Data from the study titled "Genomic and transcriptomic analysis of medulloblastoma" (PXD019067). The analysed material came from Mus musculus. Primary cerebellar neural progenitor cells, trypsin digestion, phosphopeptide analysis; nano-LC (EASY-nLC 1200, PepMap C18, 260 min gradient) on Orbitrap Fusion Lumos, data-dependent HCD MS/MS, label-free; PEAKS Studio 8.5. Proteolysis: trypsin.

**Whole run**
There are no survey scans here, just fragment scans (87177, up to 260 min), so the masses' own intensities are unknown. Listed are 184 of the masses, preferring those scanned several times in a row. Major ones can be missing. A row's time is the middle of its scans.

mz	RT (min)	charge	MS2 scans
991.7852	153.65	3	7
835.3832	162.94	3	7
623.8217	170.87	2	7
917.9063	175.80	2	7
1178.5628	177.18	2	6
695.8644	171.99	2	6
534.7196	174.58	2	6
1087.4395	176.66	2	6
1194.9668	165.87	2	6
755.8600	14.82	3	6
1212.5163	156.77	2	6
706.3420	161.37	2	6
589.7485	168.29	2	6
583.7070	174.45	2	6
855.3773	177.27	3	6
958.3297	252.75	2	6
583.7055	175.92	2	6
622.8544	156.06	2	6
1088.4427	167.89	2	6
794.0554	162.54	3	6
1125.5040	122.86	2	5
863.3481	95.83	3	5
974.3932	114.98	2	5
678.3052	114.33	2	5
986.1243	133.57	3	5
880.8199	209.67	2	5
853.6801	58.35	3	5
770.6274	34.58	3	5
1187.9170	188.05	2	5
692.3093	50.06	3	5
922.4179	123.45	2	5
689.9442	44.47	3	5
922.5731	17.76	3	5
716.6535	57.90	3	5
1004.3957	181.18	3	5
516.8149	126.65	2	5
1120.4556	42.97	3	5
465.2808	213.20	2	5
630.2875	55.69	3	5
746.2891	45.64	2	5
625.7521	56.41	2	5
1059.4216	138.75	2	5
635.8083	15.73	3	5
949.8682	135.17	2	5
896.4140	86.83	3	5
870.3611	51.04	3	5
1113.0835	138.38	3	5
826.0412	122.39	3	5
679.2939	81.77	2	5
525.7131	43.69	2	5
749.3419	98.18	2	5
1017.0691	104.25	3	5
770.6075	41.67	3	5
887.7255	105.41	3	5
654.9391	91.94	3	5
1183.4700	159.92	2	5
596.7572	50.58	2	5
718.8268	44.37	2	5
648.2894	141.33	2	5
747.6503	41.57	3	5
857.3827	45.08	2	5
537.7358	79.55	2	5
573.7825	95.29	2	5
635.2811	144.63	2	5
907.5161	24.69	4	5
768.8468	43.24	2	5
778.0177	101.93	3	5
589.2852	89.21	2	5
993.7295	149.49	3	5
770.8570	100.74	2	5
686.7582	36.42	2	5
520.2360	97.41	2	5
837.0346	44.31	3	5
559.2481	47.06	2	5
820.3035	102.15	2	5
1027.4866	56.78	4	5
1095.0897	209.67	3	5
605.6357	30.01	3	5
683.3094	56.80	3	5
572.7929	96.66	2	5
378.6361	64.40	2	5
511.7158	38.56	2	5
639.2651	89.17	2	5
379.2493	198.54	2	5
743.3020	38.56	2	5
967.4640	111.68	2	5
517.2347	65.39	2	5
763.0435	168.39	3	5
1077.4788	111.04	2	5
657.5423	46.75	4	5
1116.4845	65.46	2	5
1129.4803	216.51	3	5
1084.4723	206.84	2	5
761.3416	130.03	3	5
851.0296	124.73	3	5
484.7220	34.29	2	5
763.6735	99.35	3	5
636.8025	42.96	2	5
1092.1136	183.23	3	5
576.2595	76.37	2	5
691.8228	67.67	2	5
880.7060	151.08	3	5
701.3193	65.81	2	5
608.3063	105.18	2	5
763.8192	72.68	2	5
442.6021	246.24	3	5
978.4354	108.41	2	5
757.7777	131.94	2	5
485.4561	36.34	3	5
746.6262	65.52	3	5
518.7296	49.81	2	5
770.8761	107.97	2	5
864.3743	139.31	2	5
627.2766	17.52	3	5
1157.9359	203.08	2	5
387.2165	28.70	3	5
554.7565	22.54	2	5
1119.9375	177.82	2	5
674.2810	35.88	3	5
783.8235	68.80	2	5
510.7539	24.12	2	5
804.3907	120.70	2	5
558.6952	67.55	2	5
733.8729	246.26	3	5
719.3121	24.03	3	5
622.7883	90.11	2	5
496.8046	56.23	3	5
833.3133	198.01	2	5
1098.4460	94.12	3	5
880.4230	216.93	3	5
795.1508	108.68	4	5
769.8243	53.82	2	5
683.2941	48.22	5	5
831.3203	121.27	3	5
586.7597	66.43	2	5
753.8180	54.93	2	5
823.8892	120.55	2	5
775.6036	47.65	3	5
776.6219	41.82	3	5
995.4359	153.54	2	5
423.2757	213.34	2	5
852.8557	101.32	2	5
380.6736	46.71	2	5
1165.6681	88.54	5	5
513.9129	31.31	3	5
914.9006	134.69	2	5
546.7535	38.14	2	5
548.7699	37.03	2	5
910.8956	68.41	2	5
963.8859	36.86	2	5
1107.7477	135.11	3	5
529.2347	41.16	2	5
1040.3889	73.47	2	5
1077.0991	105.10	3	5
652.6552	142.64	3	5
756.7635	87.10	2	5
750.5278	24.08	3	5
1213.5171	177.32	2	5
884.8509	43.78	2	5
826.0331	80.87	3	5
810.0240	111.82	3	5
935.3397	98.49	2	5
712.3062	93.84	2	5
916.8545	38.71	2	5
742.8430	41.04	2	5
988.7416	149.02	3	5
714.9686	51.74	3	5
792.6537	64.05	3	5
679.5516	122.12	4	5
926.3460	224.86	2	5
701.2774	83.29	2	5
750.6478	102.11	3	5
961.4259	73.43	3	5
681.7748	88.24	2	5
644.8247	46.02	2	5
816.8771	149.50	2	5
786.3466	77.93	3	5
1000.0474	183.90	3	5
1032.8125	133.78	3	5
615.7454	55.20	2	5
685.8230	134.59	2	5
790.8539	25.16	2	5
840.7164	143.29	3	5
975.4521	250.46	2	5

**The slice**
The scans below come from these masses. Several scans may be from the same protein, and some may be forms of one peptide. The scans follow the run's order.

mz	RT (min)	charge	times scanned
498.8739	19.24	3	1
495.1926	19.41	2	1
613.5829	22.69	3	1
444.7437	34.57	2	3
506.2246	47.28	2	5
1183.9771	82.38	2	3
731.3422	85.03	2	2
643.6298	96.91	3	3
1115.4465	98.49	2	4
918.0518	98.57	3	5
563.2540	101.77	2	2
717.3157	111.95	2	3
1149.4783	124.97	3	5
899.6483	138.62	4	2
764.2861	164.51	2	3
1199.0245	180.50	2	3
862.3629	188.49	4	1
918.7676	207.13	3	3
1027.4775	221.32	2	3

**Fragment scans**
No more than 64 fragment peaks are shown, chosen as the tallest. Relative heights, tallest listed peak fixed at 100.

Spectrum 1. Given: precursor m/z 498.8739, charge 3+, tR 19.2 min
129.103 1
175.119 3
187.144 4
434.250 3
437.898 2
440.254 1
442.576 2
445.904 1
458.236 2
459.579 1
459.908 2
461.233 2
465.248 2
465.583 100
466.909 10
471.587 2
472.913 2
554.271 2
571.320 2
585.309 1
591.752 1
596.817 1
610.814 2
Peak assignments: y1 at 175.119; y4 at 458.236; y10-98^2 at 591.752; a2 at 187.144
Proposed peptides:
1. TINHQM[+15.9949]ES[+79.9663]PGER, 0.90

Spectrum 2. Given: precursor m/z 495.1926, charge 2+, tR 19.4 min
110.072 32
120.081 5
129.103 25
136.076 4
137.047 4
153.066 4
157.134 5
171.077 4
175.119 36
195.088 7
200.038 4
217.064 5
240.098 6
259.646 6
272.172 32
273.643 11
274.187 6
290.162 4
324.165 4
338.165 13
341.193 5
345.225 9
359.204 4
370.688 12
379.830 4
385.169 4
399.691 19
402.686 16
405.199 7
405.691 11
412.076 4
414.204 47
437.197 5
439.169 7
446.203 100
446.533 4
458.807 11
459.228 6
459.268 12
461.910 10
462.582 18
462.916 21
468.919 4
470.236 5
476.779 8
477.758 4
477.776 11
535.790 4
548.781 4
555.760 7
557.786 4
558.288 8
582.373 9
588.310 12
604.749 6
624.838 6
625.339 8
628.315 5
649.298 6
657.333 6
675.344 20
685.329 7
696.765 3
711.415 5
Peak assignments: y1 at 175.119; y2 at 274.187; y3 at 345.225; y4 at 459.268; y5 at 588.310; y6 at 675.344; y6-18 at 657.333; y7-18^2 at 402.686; b2-98 at 217.064; prec-98^2 at 446.203
Proposed peptides:
1. S[+79.9663]M[+15.9949]SENAVR, 0.99

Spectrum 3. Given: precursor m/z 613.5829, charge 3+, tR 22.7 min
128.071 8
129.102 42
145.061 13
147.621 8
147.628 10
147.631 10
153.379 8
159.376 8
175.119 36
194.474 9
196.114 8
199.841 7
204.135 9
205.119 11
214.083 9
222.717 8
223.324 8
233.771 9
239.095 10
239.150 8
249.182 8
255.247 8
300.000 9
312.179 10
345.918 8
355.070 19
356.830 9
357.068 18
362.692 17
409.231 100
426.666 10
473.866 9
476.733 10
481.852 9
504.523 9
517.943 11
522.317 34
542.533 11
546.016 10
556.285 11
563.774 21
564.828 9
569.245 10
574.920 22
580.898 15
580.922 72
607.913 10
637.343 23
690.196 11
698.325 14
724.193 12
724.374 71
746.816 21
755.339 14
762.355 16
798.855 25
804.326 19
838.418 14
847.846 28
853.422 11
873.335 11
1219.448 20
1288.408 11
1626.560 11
Peak assignments: y1 at 175.119; y2 at 312.179; y3 at 409.231; y3^2 at 205.119; y4 at 522.317; y5 at 637.343; y6 at 724.374; y6^2 at 362.692; y7 at 853.422; y13^2 at 746.816; y14^2 at 804.326; y15^2 at 847.846; b2 at 145.061; y14-98^2 at 755.339; y15-98^2 at 798.855; b3-18 at 214.083; b13-98 at 1219.448; prec-98^3 at 580.922; prec-17^3 at 607.913
Proposed peptides:
1. GSSDGRGS[+79.9663]DSESDLPHR, 0.65
2. GSSDGRGSDS[+79.9663]ESDLPHR, 0.35

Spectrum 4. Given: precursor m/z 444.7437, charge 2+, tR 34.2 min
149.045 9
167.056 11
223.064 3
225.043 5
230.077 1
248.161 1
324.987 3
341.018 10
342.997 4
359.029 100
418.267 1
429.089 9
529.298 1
Peak assignments: y2 at 248.161
Proposed peptides:
1. GIQNDLTK, 0.45

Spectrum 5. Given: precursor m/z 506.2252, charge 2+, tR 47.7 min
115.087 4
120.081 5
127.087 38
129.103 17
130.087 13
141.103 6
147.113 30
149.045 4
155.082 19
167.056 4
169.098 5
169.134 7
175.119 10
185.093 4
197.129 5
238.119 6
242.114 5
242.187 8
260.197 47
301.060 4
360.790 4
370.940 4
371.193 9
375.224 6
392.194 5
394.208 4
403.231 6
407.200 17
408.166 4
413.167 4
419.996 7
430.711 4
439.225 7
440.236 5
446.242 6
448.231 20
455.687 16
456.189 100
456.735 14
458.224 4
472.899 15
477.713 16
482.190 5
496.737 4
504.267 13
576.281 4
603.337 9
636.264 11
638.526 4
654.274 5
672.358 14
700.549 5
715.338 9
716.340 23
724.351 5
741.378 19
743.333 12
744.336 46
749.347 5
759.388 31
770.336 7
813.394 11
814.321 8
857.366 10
Peak assignments: y1 at 147.113; y2 at 260.197; y3 at 375.224; y4 at 504.267; y5 at 603.337; y6 at 770.336; y7 at 857.366; y8^2 at 477.713; b2 at 155.082; b3 at 242.114; y1-18 at 129.103; y1-17 at 130.087; y2-18 at 242.187; y6-98 at 672.358; y7-98 at 759.388; b7-98 at 654.274; a2 at 127.087
Proposed peptides:
1. GPSS[+79.9663]VEDIK, 0.99

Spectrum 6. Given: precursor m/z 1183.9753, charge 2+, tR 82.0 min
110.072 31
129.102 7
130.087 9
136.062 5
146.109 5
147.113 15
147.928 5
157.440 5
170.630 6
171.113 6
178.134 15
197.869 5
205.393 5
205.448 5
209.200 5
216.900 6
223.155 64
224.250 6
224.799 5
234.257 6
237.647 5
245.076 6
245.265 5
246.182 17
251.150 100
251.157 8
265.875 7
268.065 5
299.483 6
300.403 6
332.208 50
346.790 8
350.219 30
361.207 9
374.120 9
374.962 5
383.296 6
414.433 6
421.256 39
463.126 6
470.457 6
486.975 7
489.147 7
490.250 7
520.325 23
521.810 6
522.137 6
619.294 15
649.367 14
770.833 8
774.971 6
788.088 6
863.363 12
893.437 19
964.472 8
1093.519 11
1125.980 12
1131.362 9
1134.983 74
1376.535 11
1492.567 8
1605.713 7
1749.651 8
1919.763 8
Peak assignments: y1 at 147.113; y2 at 246.182; y3 at 361.207; y4 at 490.250; y5 at 619.294; y7 at 863.363; b2 at 251.150; b3 at 350.219; b4 at 421.256; b5 at 520.325; b6 at 649.367; b8 at 893.437; b9 at 964.472; b10 at 1093.519; y1-18 at 129.102; y1-17 at 130.087; y12-98 at 1376.535; y15-98 at 1749.651; y17-98 at 1919.763; b3-18 at 332.208; a2 at 223.155; prec-98^2 at 1134.983; int VA at 171.113; int ED at 245.076; int EED at 374.120; int EDED at 489.147; immonium H at 110.072
Proposed peptides:
1. HLVAVEEDAES[+79.9663]EDEDEEDVK, 0.99

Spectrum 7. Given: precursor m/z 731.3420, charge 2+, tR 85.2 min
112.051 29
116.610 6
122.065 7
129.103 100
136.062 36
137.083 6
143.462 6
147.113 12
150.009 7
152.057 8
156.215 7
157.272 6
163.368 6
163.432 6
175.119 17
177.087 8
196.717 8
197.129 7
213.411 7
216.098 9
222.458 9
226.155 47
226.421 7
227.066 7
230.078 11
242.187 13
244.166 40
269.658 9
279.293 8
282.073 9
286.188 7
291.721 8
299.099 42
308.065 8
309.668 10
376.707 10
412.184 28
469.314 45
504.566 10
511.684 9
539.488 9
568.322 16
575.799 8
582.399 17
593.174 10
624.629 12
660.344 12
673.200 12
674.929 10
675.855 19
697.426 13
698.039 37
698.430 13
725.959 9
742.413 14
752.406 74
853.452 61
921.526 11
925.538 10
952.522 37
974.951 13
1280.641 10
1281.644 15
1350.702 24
Peak assignments: y1 at 175.119; y5 at 568.322; y7 at 752.406; y7^2 at 376.707; y8 at 853.452; y9 at 952.522; b2 at 230.078; b3-98 at 299.099; b4-98 at 412.184
Proposed peptides:
1. NDS[+79.9663]IVTPSPPQAR, 0.99

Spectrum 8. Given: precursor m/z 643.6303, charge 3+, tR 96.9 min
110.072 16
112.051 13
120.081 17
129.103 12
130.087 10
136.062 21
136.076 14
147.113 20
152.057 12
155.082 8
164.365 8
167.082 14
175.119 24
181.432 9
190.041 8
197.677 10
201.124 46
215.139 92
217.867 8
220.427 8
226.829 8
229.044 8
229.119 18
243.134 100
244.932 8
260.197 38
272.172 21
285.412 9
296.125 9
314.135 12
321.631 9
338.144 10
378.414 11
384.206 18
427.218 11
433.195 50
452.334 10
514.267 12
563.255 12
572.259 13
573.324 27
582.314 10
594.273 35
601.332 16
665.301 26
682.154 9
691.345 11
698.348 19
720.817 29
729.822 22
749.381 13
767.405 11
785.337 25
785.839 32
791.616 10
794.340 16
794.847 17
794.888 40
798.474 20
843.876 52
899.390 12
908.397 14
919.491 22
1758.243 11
Peak assignments: y1 at 147.113; y2 at 260.197; y5 at 573.324; y7 at 798.474; y9^2 at 563.255; y11^2 at 665.301; y12^2 at 729.822; y13^2 at 794.340; y14^2 at 843.876; y15^2 at 908.397; b2 at 243.134; y1-18 at 129.103; y1-17 at 130.087; y9-98^2 at 514.267; y12-18^2 at 720.817; y13-18^2 at 785.337; y14-98^2 at 794.888; y15-18^2 at 899.390; a2 at 215.139; int EV-28 at 201.124; int EV at 229.119; int PSE-18 at 296.125; int PSE at 314.135; int PSEI at 427.218; immonium F at 120.081; y13-18^2 M+1 at 785.839; y13^2 M+1 at 794.847
Proposed peptides:
1. IEVEEGFC[+57.0215]S[+79.9663]PKPSEIK, 0.99

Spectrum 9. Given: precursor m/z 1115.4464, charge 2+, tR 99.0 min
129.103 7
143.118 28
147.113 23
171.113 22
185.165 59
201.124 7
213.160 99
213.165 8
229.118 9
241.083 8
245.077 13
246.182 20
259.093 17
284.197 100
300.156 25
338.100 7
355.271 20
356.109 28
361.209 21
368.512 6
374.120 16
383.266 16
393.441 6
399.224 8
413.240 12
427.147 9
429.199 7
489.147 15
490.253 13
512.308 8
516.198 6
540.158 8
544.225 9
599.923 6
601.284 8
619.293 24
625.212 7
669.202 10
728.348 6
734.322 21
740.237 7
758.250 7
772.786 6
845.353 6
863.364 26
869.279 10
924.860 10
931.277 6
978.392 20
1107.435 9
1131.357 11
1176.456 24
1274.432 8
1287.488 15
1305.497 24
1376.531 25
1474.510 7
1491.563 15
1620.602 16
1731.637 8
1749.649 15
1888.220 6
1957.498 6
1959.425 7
Against scan 6, the neutral mass is about 137.06 Da lighter. Shared peaks include scan 6's y1, y2, y3, y4, y5 and y7. Shifted by that mass: scan 6's b3 to 213.160 (b2 here), b4 to 284.197 (b3 here), b5 to 383.266 (b4 here), b6 to 512.308 (b5 here).
Peak assignments: y1 at 147.113; y2 at 246.182; y3 at 361.209; y4 at 490.253; y5 at 619.293; y6 at 734.322; y7 at 863.364; y8 at 978.392; y9 at 1107.435; y10 at 1274.432; y12 at 1474.510; b2 at 213.160; b3 at 284.197; b4 at 383.266; b5 at 512.308; y1-18 at 129.103; y5-18 at 601.284; y7-18 at 845.353; y10-98 at 1176.456; y11-98 at 1305.497; y12-98 at 1376.531; y13-98 at 1491.563; y14-98 at 1620.602; y15-98 at 1749.649; y16-98^2 at 924.860; a2 at 185.165; a4 at 355.271; int VA-28 at 143.118; int VA at 171.113; int VE-28 at 201.124; int VE at 229.118; int EE-18 at 241.083; int ED at 245.077; int EE at 259.093; int AVE at 300.156; int EED-18 at 356.109; int EED at 374.120; int VAVE at 399.224; int AVEE at 429.199; int EDED at 489.147
Proposed peptides:
1. LVAVEEDAES[+79.9663]EDEDEEDVK, 0.99

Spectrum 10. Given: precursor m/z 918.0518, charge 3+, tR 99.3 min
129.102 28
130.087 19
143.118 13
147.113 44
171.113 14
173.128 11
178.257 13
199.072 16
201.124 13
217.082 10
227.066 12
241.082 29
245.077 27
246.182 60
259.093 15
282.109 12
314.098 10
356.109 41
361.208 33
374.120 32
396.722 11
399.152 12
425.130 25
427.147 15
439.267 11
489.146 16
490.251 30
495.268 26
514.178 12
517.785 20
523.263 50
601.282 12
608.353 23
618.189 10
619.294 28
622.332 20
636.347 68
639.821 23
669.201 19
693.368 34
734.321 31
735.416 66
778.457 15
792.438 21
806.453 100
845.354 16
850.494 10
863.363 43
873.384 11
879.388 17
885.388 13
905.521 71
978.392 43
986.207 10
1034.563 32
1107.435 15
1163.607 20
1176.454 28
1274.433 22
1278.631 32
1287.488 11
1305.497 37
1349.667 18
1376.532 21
Compared with scan 6, the neutral mass is about 385.20 Da heavier. The peaks in common include scan 6's y1, y2, y3, y4, y5 and y7. Shifted by that mass: that scan's b2 to 636.347 (b6 here), b3 to 735.416 (b7 here), b4 to 806.453 (b8 here), b5 to 905.521 (b9 here), b6 to 1034.563 (b10 here).
Peak assignments: y1 at 147.113; y2 at 246.182; y3 at 361.208; y4 at 490.251; y5 at 619.294; y6 at 734.321; y7 at 863.363; y8 at 978.392; y9 at 1107.435; y10 at 1274.433; b2 at 201.124; b5 at 523.263; b6 at 636.347; b7 at 735.416; b8 at 806.453; b9 at 905.521; b10 at 1034.563; b10^2 at 517.785; b11 at 1163.607; b12 at 1278.631; b12^2 at 639.821; b13 at 1349.667; y1-18 at 129.102; y1-17 at 130.087; y5-18 at 601.282; y7-18 at 845.354; y10-98 at 1176.454; y11-98 at 1305.497; y12-98 at 1376.532; a2 at 173.128; a5 at 495.268; a6 at 608.353; a8 at 778.457; prec-98^3 at 885.388; int VA-28 at 143.118; int VA at 171.113; int ED-28 at 217.082; int ED-18 at 227.066; int EE-18 at 241.082; int ED at 245.077; int EE at 259.093; int EED-18 at 356.109; int EED at 374.120; int EDED at 489.146
Proposed peptides:
1. ISGQHLVAVEEDAES[+79.9663]EDEDEEDVK, 0.99

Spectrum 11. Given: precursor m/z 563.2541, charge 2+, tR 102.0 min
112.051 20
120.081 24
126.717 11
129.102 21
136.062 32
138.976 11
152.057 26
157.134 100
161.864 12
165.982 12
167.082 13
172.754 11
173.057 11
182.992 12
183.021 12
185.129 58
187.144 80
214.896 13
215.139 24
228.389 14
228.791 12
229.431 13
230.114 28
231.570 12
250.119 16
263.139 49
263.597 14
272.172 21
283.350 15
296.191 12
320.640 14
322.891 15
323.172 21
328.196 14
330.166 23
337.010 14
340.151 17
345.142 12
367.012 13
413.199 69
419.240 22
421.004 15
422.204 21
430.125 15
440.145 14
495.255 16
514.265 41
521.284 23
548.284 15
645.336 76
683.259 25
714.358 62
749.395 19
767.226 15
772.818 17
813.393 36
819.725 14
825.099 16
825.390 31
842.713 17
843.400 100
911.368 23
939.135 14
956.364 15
Peak assignments: nothing assigned
Proposed peptides: unknown

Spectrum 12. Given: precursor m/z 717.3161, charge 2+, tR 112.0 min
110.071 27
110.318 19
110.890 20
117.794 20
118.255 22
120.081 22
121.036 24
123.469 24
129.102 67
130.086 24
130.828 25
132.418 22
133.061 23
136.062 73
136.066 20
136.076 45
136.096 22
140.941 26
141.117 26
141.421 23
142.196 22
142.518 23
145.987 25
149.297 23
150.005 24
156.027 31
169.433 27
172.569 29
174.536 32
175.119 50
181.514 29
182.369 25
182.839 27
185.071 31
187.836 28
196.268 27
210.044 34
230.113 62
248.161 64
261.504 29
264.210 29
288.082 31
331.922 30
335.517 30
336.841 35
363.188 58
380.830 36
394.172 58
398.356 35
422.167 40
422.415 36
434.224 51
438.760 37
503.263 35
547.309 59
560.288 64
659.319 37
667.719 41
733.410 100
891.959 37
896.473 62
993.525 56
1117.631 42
Peak assignments: y2 at 248.161; y3 at 363.188; y4 at 434.224; y5 at 547.309; y7 at 733.410; y8 at 896.473; y9 at 993.525; y1-18 at 129.102; y1-17 at 130.086; y11-98^2 at 560.288; immonium Y at 136.076
Proposed peptides:
1. ESGS[+79.9663]PYSVLADTK, 0.95

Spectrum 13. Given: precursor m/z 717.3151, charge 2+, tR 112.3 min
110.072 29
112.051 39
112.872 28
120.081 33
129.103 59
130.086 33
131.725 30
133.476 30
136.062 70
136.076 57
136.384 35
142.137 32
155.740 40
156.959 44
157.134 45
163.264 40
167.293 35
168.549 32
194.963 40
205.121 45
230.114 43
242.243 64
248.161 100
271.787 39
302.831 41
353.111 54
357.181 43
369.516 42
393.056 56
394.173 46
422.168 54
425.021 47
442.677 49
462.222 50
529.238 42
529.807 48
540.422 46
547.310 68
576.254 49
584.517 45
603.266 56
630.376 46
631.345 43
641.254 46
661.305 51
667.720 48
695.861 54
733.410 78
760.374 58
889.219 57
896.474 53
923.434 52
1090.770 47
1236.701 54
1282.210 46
The same precursor as scan 12 and at about the same time. Recurring here: that scan's y2, y5, y7 and y8.
Peak assignments: y2 at 248.161; y5 at 547.310; y7 at 733.410; y8 at 896.474; y1-18 at 129.103; y1-17 at 130.086; immonium Y at 136.076
Proposed peptides:
1. ESGS[+79.9663]PYSVLADTK, 0.75
2. ES[+79.9663]GSPYSVLADTK, 0.15

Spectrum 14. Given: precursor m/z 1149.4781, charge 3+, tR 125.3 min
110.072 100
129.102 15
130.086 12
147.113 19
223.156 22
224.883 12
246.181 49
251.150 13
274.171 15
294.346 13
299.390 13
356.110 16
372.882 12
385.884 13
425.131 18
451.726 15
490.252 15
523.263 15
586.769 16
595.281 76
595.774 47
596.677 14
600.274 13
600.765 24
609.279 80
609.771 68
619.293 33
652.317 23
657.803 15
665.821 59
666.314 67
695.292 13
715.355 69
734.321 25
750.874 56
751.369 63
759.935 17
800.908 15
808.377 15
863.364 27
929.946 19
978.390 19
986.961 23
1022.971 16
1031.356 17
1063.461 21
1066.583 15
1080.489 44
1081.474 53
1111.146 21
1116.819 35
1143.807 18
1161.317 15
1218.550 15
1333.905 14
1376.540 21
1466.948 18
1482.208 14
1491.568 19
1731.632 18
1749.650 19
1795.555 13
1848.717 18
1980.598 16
Compared with scan 10, this peptide measures about 694.28 Da heavier. Recurring here: that scan's y1, y2, y4, y5, y6, y7 and y8. Moved by the same mass, divided by the ion's charge: scan 10's b12^2 to 986.961 (b19^2 here).
Peak assignments: y1 at 147.113; y2 at 246.181; y4 at 490.252; y5 at 619.293; y6 at 734.321; y7 at 863.364; y8 at 978.390; b7 at 695.292; b8 at 808.377; b11 at 1080.489; b12^2 at 609.279; b13^2 at 665.821; b14^2 at 715.355; b15^2 at 750.874; b19^2 at 986.961; y1-18 at 129.102; y1-17 at 130.086; y12-98 at 1376.540; y13-98 at 1491.568; y15-98 at 1749.650; y16-98 at 1848.717; b11-17 at 1063.461; b12-18^2 at 600.274; b12-17^2 at 600.765; prec-98^3 at 1116.819; prec-17^3 at 1143.807; int HI-28 at 223.156; int HI at 251.150; immonium H at 110.072
Proposed peptides:
1. C[+57.0215]GSGPVHISGQHLVAVEEDAES[+79.9663]EDEDEEDVK, 0.99

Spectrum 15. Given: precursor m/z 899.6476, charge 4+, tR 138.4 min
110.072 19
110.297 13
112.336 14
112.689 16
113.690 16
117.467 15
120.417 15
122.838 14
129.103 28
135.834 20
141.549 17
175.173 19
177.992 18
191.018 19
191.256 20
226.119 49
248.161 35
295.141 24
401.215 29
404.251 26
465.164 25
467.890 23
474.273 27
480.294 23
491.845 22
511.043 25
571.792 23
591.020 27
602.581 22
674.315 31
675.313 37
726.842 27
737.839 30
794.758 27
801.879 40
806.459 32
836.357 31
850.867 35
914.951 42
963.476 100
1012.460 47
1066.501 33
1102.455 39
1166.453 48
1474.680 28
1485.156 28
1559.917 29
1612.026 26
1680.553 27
Peak assignments: y2 at 248.161; y4 at 404.251; y13^2 at 726.842; y18^2 at 1012.460; y18^3 at 675.313; b10 at 1066.501; y1-18 at 129.103; y17-98^2 at 914.951; y18-98^2 at 963.476; b14-98 at 1474.680; b14-98^2 at 737.839; immonium H at 110.072
Proposed peptides:
1. TPQMHGTELANS[+79.9663]PQPPPLS[+79.9663]PHPC[+57.0215]DVVDEGVTK, 0.50

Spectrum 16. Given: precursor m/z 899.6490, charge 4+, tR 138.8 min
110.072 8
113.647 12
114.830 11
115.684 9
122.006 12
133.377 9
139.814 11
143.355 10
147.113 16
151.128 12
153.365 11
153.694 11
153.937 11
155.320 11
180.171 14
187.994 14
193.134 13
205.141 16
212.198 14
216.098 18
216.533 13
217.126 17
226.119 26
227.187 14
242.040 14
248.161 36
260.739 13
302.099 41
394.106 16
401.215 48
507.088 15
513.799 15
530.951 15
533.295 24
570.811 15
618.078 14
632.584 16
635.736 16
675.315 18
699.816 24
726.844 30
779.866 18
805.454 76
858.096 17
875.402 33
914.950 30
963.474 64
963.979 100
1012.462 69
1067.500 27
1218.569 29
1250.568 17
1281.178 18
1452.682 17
Peak assignments: y1 at 147.113; y2 at 248.161; y5 at 533.295; y11 at 1218.569; y13 at 1452.682; y13^2 at 726.844; y18^2 at 1012.462; y18^3 at 675.315; y17-98^2 at 914.950; y18-98^2 at 963.474; int DEG at 302.099; immonium H at 110.072; y18-98^2 M+1 at 963.979
Proposed peptides:
1. T[+79.9663]PQMHGTELANSPQPPPLS[+79.9663]PHPC[+57.0215]DVVDEGVTK, 0.25
2. TPQMHGTELANS[+79.9663]PQPPPLS[+79.9663]PHPC[+57.0215]DVVDEGVTK, 0.25
3. TPQMHGT[+79.9663]ELANSPQPPPLS[+79.9663]PHPC[+57.0215]DVVDEGVTK, 0.10

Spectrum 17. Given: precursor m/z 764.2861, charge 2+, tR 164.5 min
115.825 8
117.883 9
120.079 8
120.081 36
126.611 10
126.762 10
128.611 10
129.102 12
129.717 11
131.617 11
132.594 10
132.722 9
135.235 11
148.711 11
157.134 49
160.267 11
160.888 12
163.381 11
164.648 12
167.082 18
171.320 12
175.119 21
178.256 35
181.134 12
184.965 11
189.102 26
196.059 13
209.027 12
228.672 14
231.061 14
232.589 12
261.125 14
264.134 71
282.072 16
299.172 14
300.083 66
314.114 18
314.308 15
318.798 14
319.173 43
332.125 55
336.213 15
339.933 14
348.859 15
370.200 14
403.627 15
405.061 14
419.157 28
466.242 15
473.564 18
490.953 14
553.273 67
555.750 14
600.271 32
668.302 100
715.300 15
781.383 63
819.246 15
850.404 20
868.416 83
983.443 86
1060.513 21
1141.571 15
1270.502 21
Peak assignments: y1 at 175.119; y3 at 319.173; y4 at 466.242; y5 at 553.273; y6 at 668.302; y7 at 781.383; y8 at 868.416; y9 at 983.443; b2 at 231.061; y8-18 at 850.404; y11-98^2 at 600.271; b3-98 at 300.083; prec-98^2 at 715.300; immonium F at 120.081
Proposed peptides:
1. DDS[+79.9663]FDSLDSFGSR, 0.99

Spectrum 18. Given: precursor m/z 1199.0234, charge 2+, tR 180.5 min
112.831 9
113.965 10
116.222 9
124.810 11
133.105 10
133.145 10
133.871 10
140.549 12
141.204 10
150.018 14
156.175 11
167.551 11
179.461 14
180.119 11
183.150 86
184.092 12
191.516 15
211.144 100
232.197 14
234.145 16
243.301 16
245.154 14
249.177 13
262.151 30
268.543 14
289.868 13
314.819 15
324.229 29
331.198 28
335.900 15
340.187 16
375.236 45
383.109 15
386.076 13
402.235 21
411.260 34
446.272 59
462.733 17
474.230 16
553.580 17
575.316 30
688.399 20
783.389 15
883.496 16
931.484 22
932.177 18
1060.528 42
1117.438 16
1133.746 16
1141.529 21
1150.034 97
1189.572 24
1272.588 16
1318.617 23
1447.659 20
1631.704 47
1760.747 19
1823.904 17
Peak assignments: y2 at 262.151; y3 at 375.236; y4 at 446.272; y5 at 575.316; y6 at 688.399; y8 at 931.484; y9 at 1060.528; y10 at 1189.572; y11 at 1318.617; y12 at 1447.659; b2 at 211.144; b3 at 324.229; b4 at 411.260; b7 at 783.389; y14-98 at 1631.704; y15-98 at 1760.747; a2 at 183.150; prec-98^2 at 1150.034
Proposed peptides:
1. PLLSQEDS[+79.9663]EEEENELEALSR, 0.99

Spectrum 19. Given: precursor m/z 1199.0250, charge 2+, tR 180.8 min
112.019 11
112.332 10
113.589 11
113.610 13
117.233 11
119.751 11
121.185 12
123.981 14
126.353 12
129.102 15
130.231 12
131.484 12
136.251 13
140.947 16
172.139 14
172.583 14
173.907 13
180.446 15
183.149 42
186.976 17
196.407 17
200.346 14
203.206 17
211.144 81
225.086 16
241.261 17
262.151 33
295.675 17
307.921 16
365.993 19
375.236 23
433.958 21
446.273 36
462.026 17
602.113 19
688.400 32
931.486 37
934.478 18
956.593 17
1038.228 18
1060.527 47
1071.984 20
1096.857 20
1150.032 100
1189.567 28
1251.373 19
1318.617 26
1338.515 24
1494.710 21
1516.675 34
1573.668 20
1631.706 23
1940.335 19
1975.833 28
Same precursor as scan 18 and at about the same time. Shared peaks include scan 18's y2, y3, y4, y6, y8, y9, y10 and y11.
Peak assignments: y2 at 262.151; y3 at 375.236; y4 at 446.273; y6 at 688.400; y8 at 931.486; y9 at 1060.527; y10 at 1189.567; y11 at 1318.617; b2 at 211.144; y13-98 at 1516.675; y14-98 at 1631.706; y17-98 at 1975.833; a2 at 183.149; prec-98^2 at 1150.032
Proposed peptides:
1. PLLSQEDS[+79.9663]EEEENELEALSR, 0.98

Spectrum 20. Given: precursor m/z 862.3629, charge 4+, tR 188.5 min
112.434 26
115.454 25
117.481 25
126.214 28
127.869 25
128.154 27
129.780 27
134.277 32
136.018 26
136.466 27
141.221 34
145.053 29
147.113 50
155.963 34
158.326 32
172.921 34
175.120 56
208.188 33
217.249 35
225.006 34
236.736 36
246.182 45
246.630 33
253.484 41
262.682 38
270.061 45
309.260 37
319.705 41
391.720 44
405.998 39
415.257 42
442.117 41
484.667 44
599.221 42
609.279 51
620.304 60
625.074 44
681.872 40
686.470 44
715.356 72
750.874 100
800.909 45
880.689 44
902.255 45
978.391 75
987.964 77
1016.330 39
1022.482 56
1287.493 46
The same neutral mass as scan 14, at another charge, but 63 min later. Shared peaks include scan 14's b12^2, b14^2, b15^2, y1, y2 and y8.
Peak assignments: y1 at 147.113; y2 at 246.182; y8 at 978.391; b12^2 at 609.279; b14^2 at 715.356; b15^2 at 750.874; b20^2 at 1022.482
Proposed peptides:
1. C[+57.0215]GSGPVHISGQHLVAVEEDAES[+79.9663]EDEDEEDVK, 0.60

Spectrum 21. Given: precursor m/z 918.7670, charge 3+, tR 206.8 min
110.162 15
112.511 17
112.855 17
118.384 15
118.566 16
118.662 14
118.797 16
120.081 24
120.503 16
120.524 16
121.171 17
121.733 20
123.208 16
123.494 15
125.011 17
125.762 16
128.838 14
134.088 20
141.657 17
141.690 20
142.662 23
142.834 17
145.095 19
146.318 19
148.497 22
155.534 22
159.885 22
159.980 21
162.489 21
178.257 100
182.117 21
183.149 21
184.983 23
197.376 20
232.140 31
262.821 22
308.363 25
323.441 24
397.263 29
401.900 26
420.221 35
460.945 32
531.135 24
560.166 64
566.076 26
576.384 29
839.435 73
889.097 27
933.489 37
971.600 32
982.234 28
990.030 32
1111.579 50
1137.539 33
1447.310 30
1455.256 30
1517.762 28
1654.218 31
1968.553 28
Peak assignments: y2 at 232.140; y8 at 839.435; y8^2 at 420.221; y17^2 at 933.489; y18^2 at 990.030; y20^2 at 1111.579; immonium F at 120.081
Proposed peptides:
1. S[+79.9663]FSMQDLTLIRDEDALPLQGPDGR, 0.45
2. SFS[+79.9663]MQDLTLIRDEDALPLQGPDGR, 0.15

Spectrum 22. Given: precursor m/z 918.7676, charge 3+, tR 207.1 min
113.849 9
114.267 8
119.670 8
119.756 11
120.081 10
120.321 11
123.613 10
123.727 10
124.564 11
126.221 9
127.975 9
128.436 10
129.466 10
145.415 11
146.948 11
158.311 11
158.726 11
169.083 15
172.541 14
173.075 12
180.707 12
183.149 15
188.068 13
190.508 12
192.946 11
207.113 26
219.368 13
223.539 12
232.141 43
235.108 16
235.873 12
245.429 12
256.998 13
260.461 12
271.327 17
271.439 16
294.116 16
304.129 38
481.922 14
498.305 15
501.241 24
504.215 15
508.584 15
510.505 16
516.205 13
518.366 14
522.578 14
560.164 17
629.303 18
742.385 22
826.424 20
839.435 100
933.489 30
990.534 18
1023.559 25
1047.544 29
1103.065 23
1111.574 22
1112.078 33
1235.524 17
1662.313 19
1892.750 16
Peak assignments: y2 at 232.141; y5 at 501.241; y6 at 629.303; y7 at 742.385; y8 at 839.435; y10 at 1023.559; y15^2 at 826.424; y17^2 at 933.489; y19^2 at 1047.544; y20^2 at 1111.574; b2 at 235.108; y20-17^2 at 1103.065; b3-98 at 304.129; a2 at 207.113; int LIRD at 498.305; int RDED at 516.205; immonium F at 120.081; y20^2 M+1 at 1112.078
Proposed peptides:
1. SFS[+79.9663]MQDLTLIRDEDALPLQGPDGR, 0.95
2. S[+79.9663]FSMQDLTLIRDEDALPLQGPDGR, 0.05

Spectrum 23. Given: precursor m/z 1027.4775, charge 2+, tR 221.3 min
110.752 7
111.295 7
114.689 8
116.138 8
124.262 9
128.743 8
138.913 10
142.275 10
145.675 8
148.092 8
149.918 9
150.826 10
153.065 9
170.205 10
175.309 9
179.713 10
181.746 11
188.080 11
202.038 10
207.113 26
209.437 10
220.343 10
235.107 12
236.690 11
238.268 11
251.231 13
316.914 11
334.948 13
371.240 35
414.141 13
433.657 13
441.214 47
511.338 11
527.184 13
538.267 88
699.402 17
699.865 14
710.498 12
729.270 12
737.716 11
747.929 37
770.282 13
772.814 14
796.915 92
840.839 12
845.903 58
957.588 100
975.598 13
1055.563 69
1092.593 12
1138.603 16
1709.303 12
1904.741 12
Peak assignments: y3 at 371.240; y9 at 1055.563; y14^2 at 845.903; b2 at 235.107; y9-98 at 957.588; y10-98 at 1138.603; y12-98^2 at 699.865; y14-98^2 at 796.915; a2 at 207.113
Proposed peptides:
1. SFEPPPYT[+79.9663]PPPILS[+79.9663]PVR, 0.90

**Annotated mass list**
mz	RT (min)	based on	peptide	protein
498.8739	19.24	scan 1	TINHQM[+15.9949]ES[+79.9663]PGER	Limch1
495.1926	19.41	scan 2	S[+79.9663]M[+15.9949]SENAVR	Mff
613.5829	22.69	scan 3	GSSDGRGS[+79.9663]DSESDLPHR (site uncertain)	Limch1
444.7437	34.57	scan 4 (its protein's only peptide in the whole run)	GIQNDLTK (only a guess)	Cavin2, if the peptide is right (rests on one peptide)
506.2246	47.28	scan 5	GPSS[+79.9663]VEDIK	Npm1
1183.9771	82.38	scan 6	HLVAVEEDAES[+79.9663]EDEDEEDVK	Npm1
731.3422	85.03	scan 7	NDS[+79.9663]IVTPSPPQAR	Mff
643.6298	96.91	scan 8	IEVEEGFC[+57.0215]S[+79.9663]PKPSEIK	Med13
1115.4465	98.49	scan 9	LVAVEEDAES[+79.9663]EDEDEEDVK	Npm1
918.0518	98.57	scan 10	ISGQHLVAVEEDAES[+79.9663]EDEDEEDVK	Npm1
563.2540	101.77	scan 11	unknown	-
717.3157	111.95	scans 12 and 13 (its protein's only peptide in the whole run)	ESGS[+79.9663]PYSVLADTK	Znf652 (rests on one peptide)
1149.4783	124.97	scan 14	C[+57.0215]GSGPVHISGQHLVAVEEDAES[+79.9663]EDEDEEDVK	Npm1
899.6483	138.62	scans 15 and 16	TPQMHGTELANS[+79.9663]PQPPPLS[+79.9663]PHPC[+57.0215]DVVDEGVTK (uncertain)	Med13, if the peptide is right
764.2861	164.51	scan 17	DDS[+79.9663]FDSLDSFGSR	Limch1
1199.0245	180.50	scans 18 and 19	PLLSQEDS[+79.9663]EEEENELEALSR	Kif13a
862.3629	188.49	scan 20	C[+57.0215]GSGPVHISGQHLVAVEEDAES[+79.9663]EDEDEEDVK (uncertain)	Npm1, if the peptide is right
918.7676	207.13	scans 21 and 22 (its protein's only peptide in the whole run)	SFS[+79.9663]MQDLTLIRDEDALPLQGPDGR (site uncertain)	Reep2 (rests on one peptide)
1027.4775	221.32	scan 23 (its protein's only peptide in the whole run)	SFEPPPYT[+79.9663]PPPILS[+79.9663]PVR	Mideas (rests on one peptide)

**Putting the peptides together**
- Scans 1, 3 and 17: 3 peptides of LIM and calponin homology domains-containing protein 1 (Limch1, Q3UH68). These scans cover residues 199-211, 224-240 and 966-977 of its 1057 residues.
- Scans 2 and 7: 2 peptides of Mitochondrial fission factor (Mff, Q6PCP5). These scans cover residues 129-136 and 144-156 of its 291 residues.
- Scans 5, 6, 9, 10 and 14: 5 peptides of Nucleophosmin (Npm1, Q61937). These scans cover residues 104-134 and 238-246 of its 292 residues. Scan 20 may belong here too.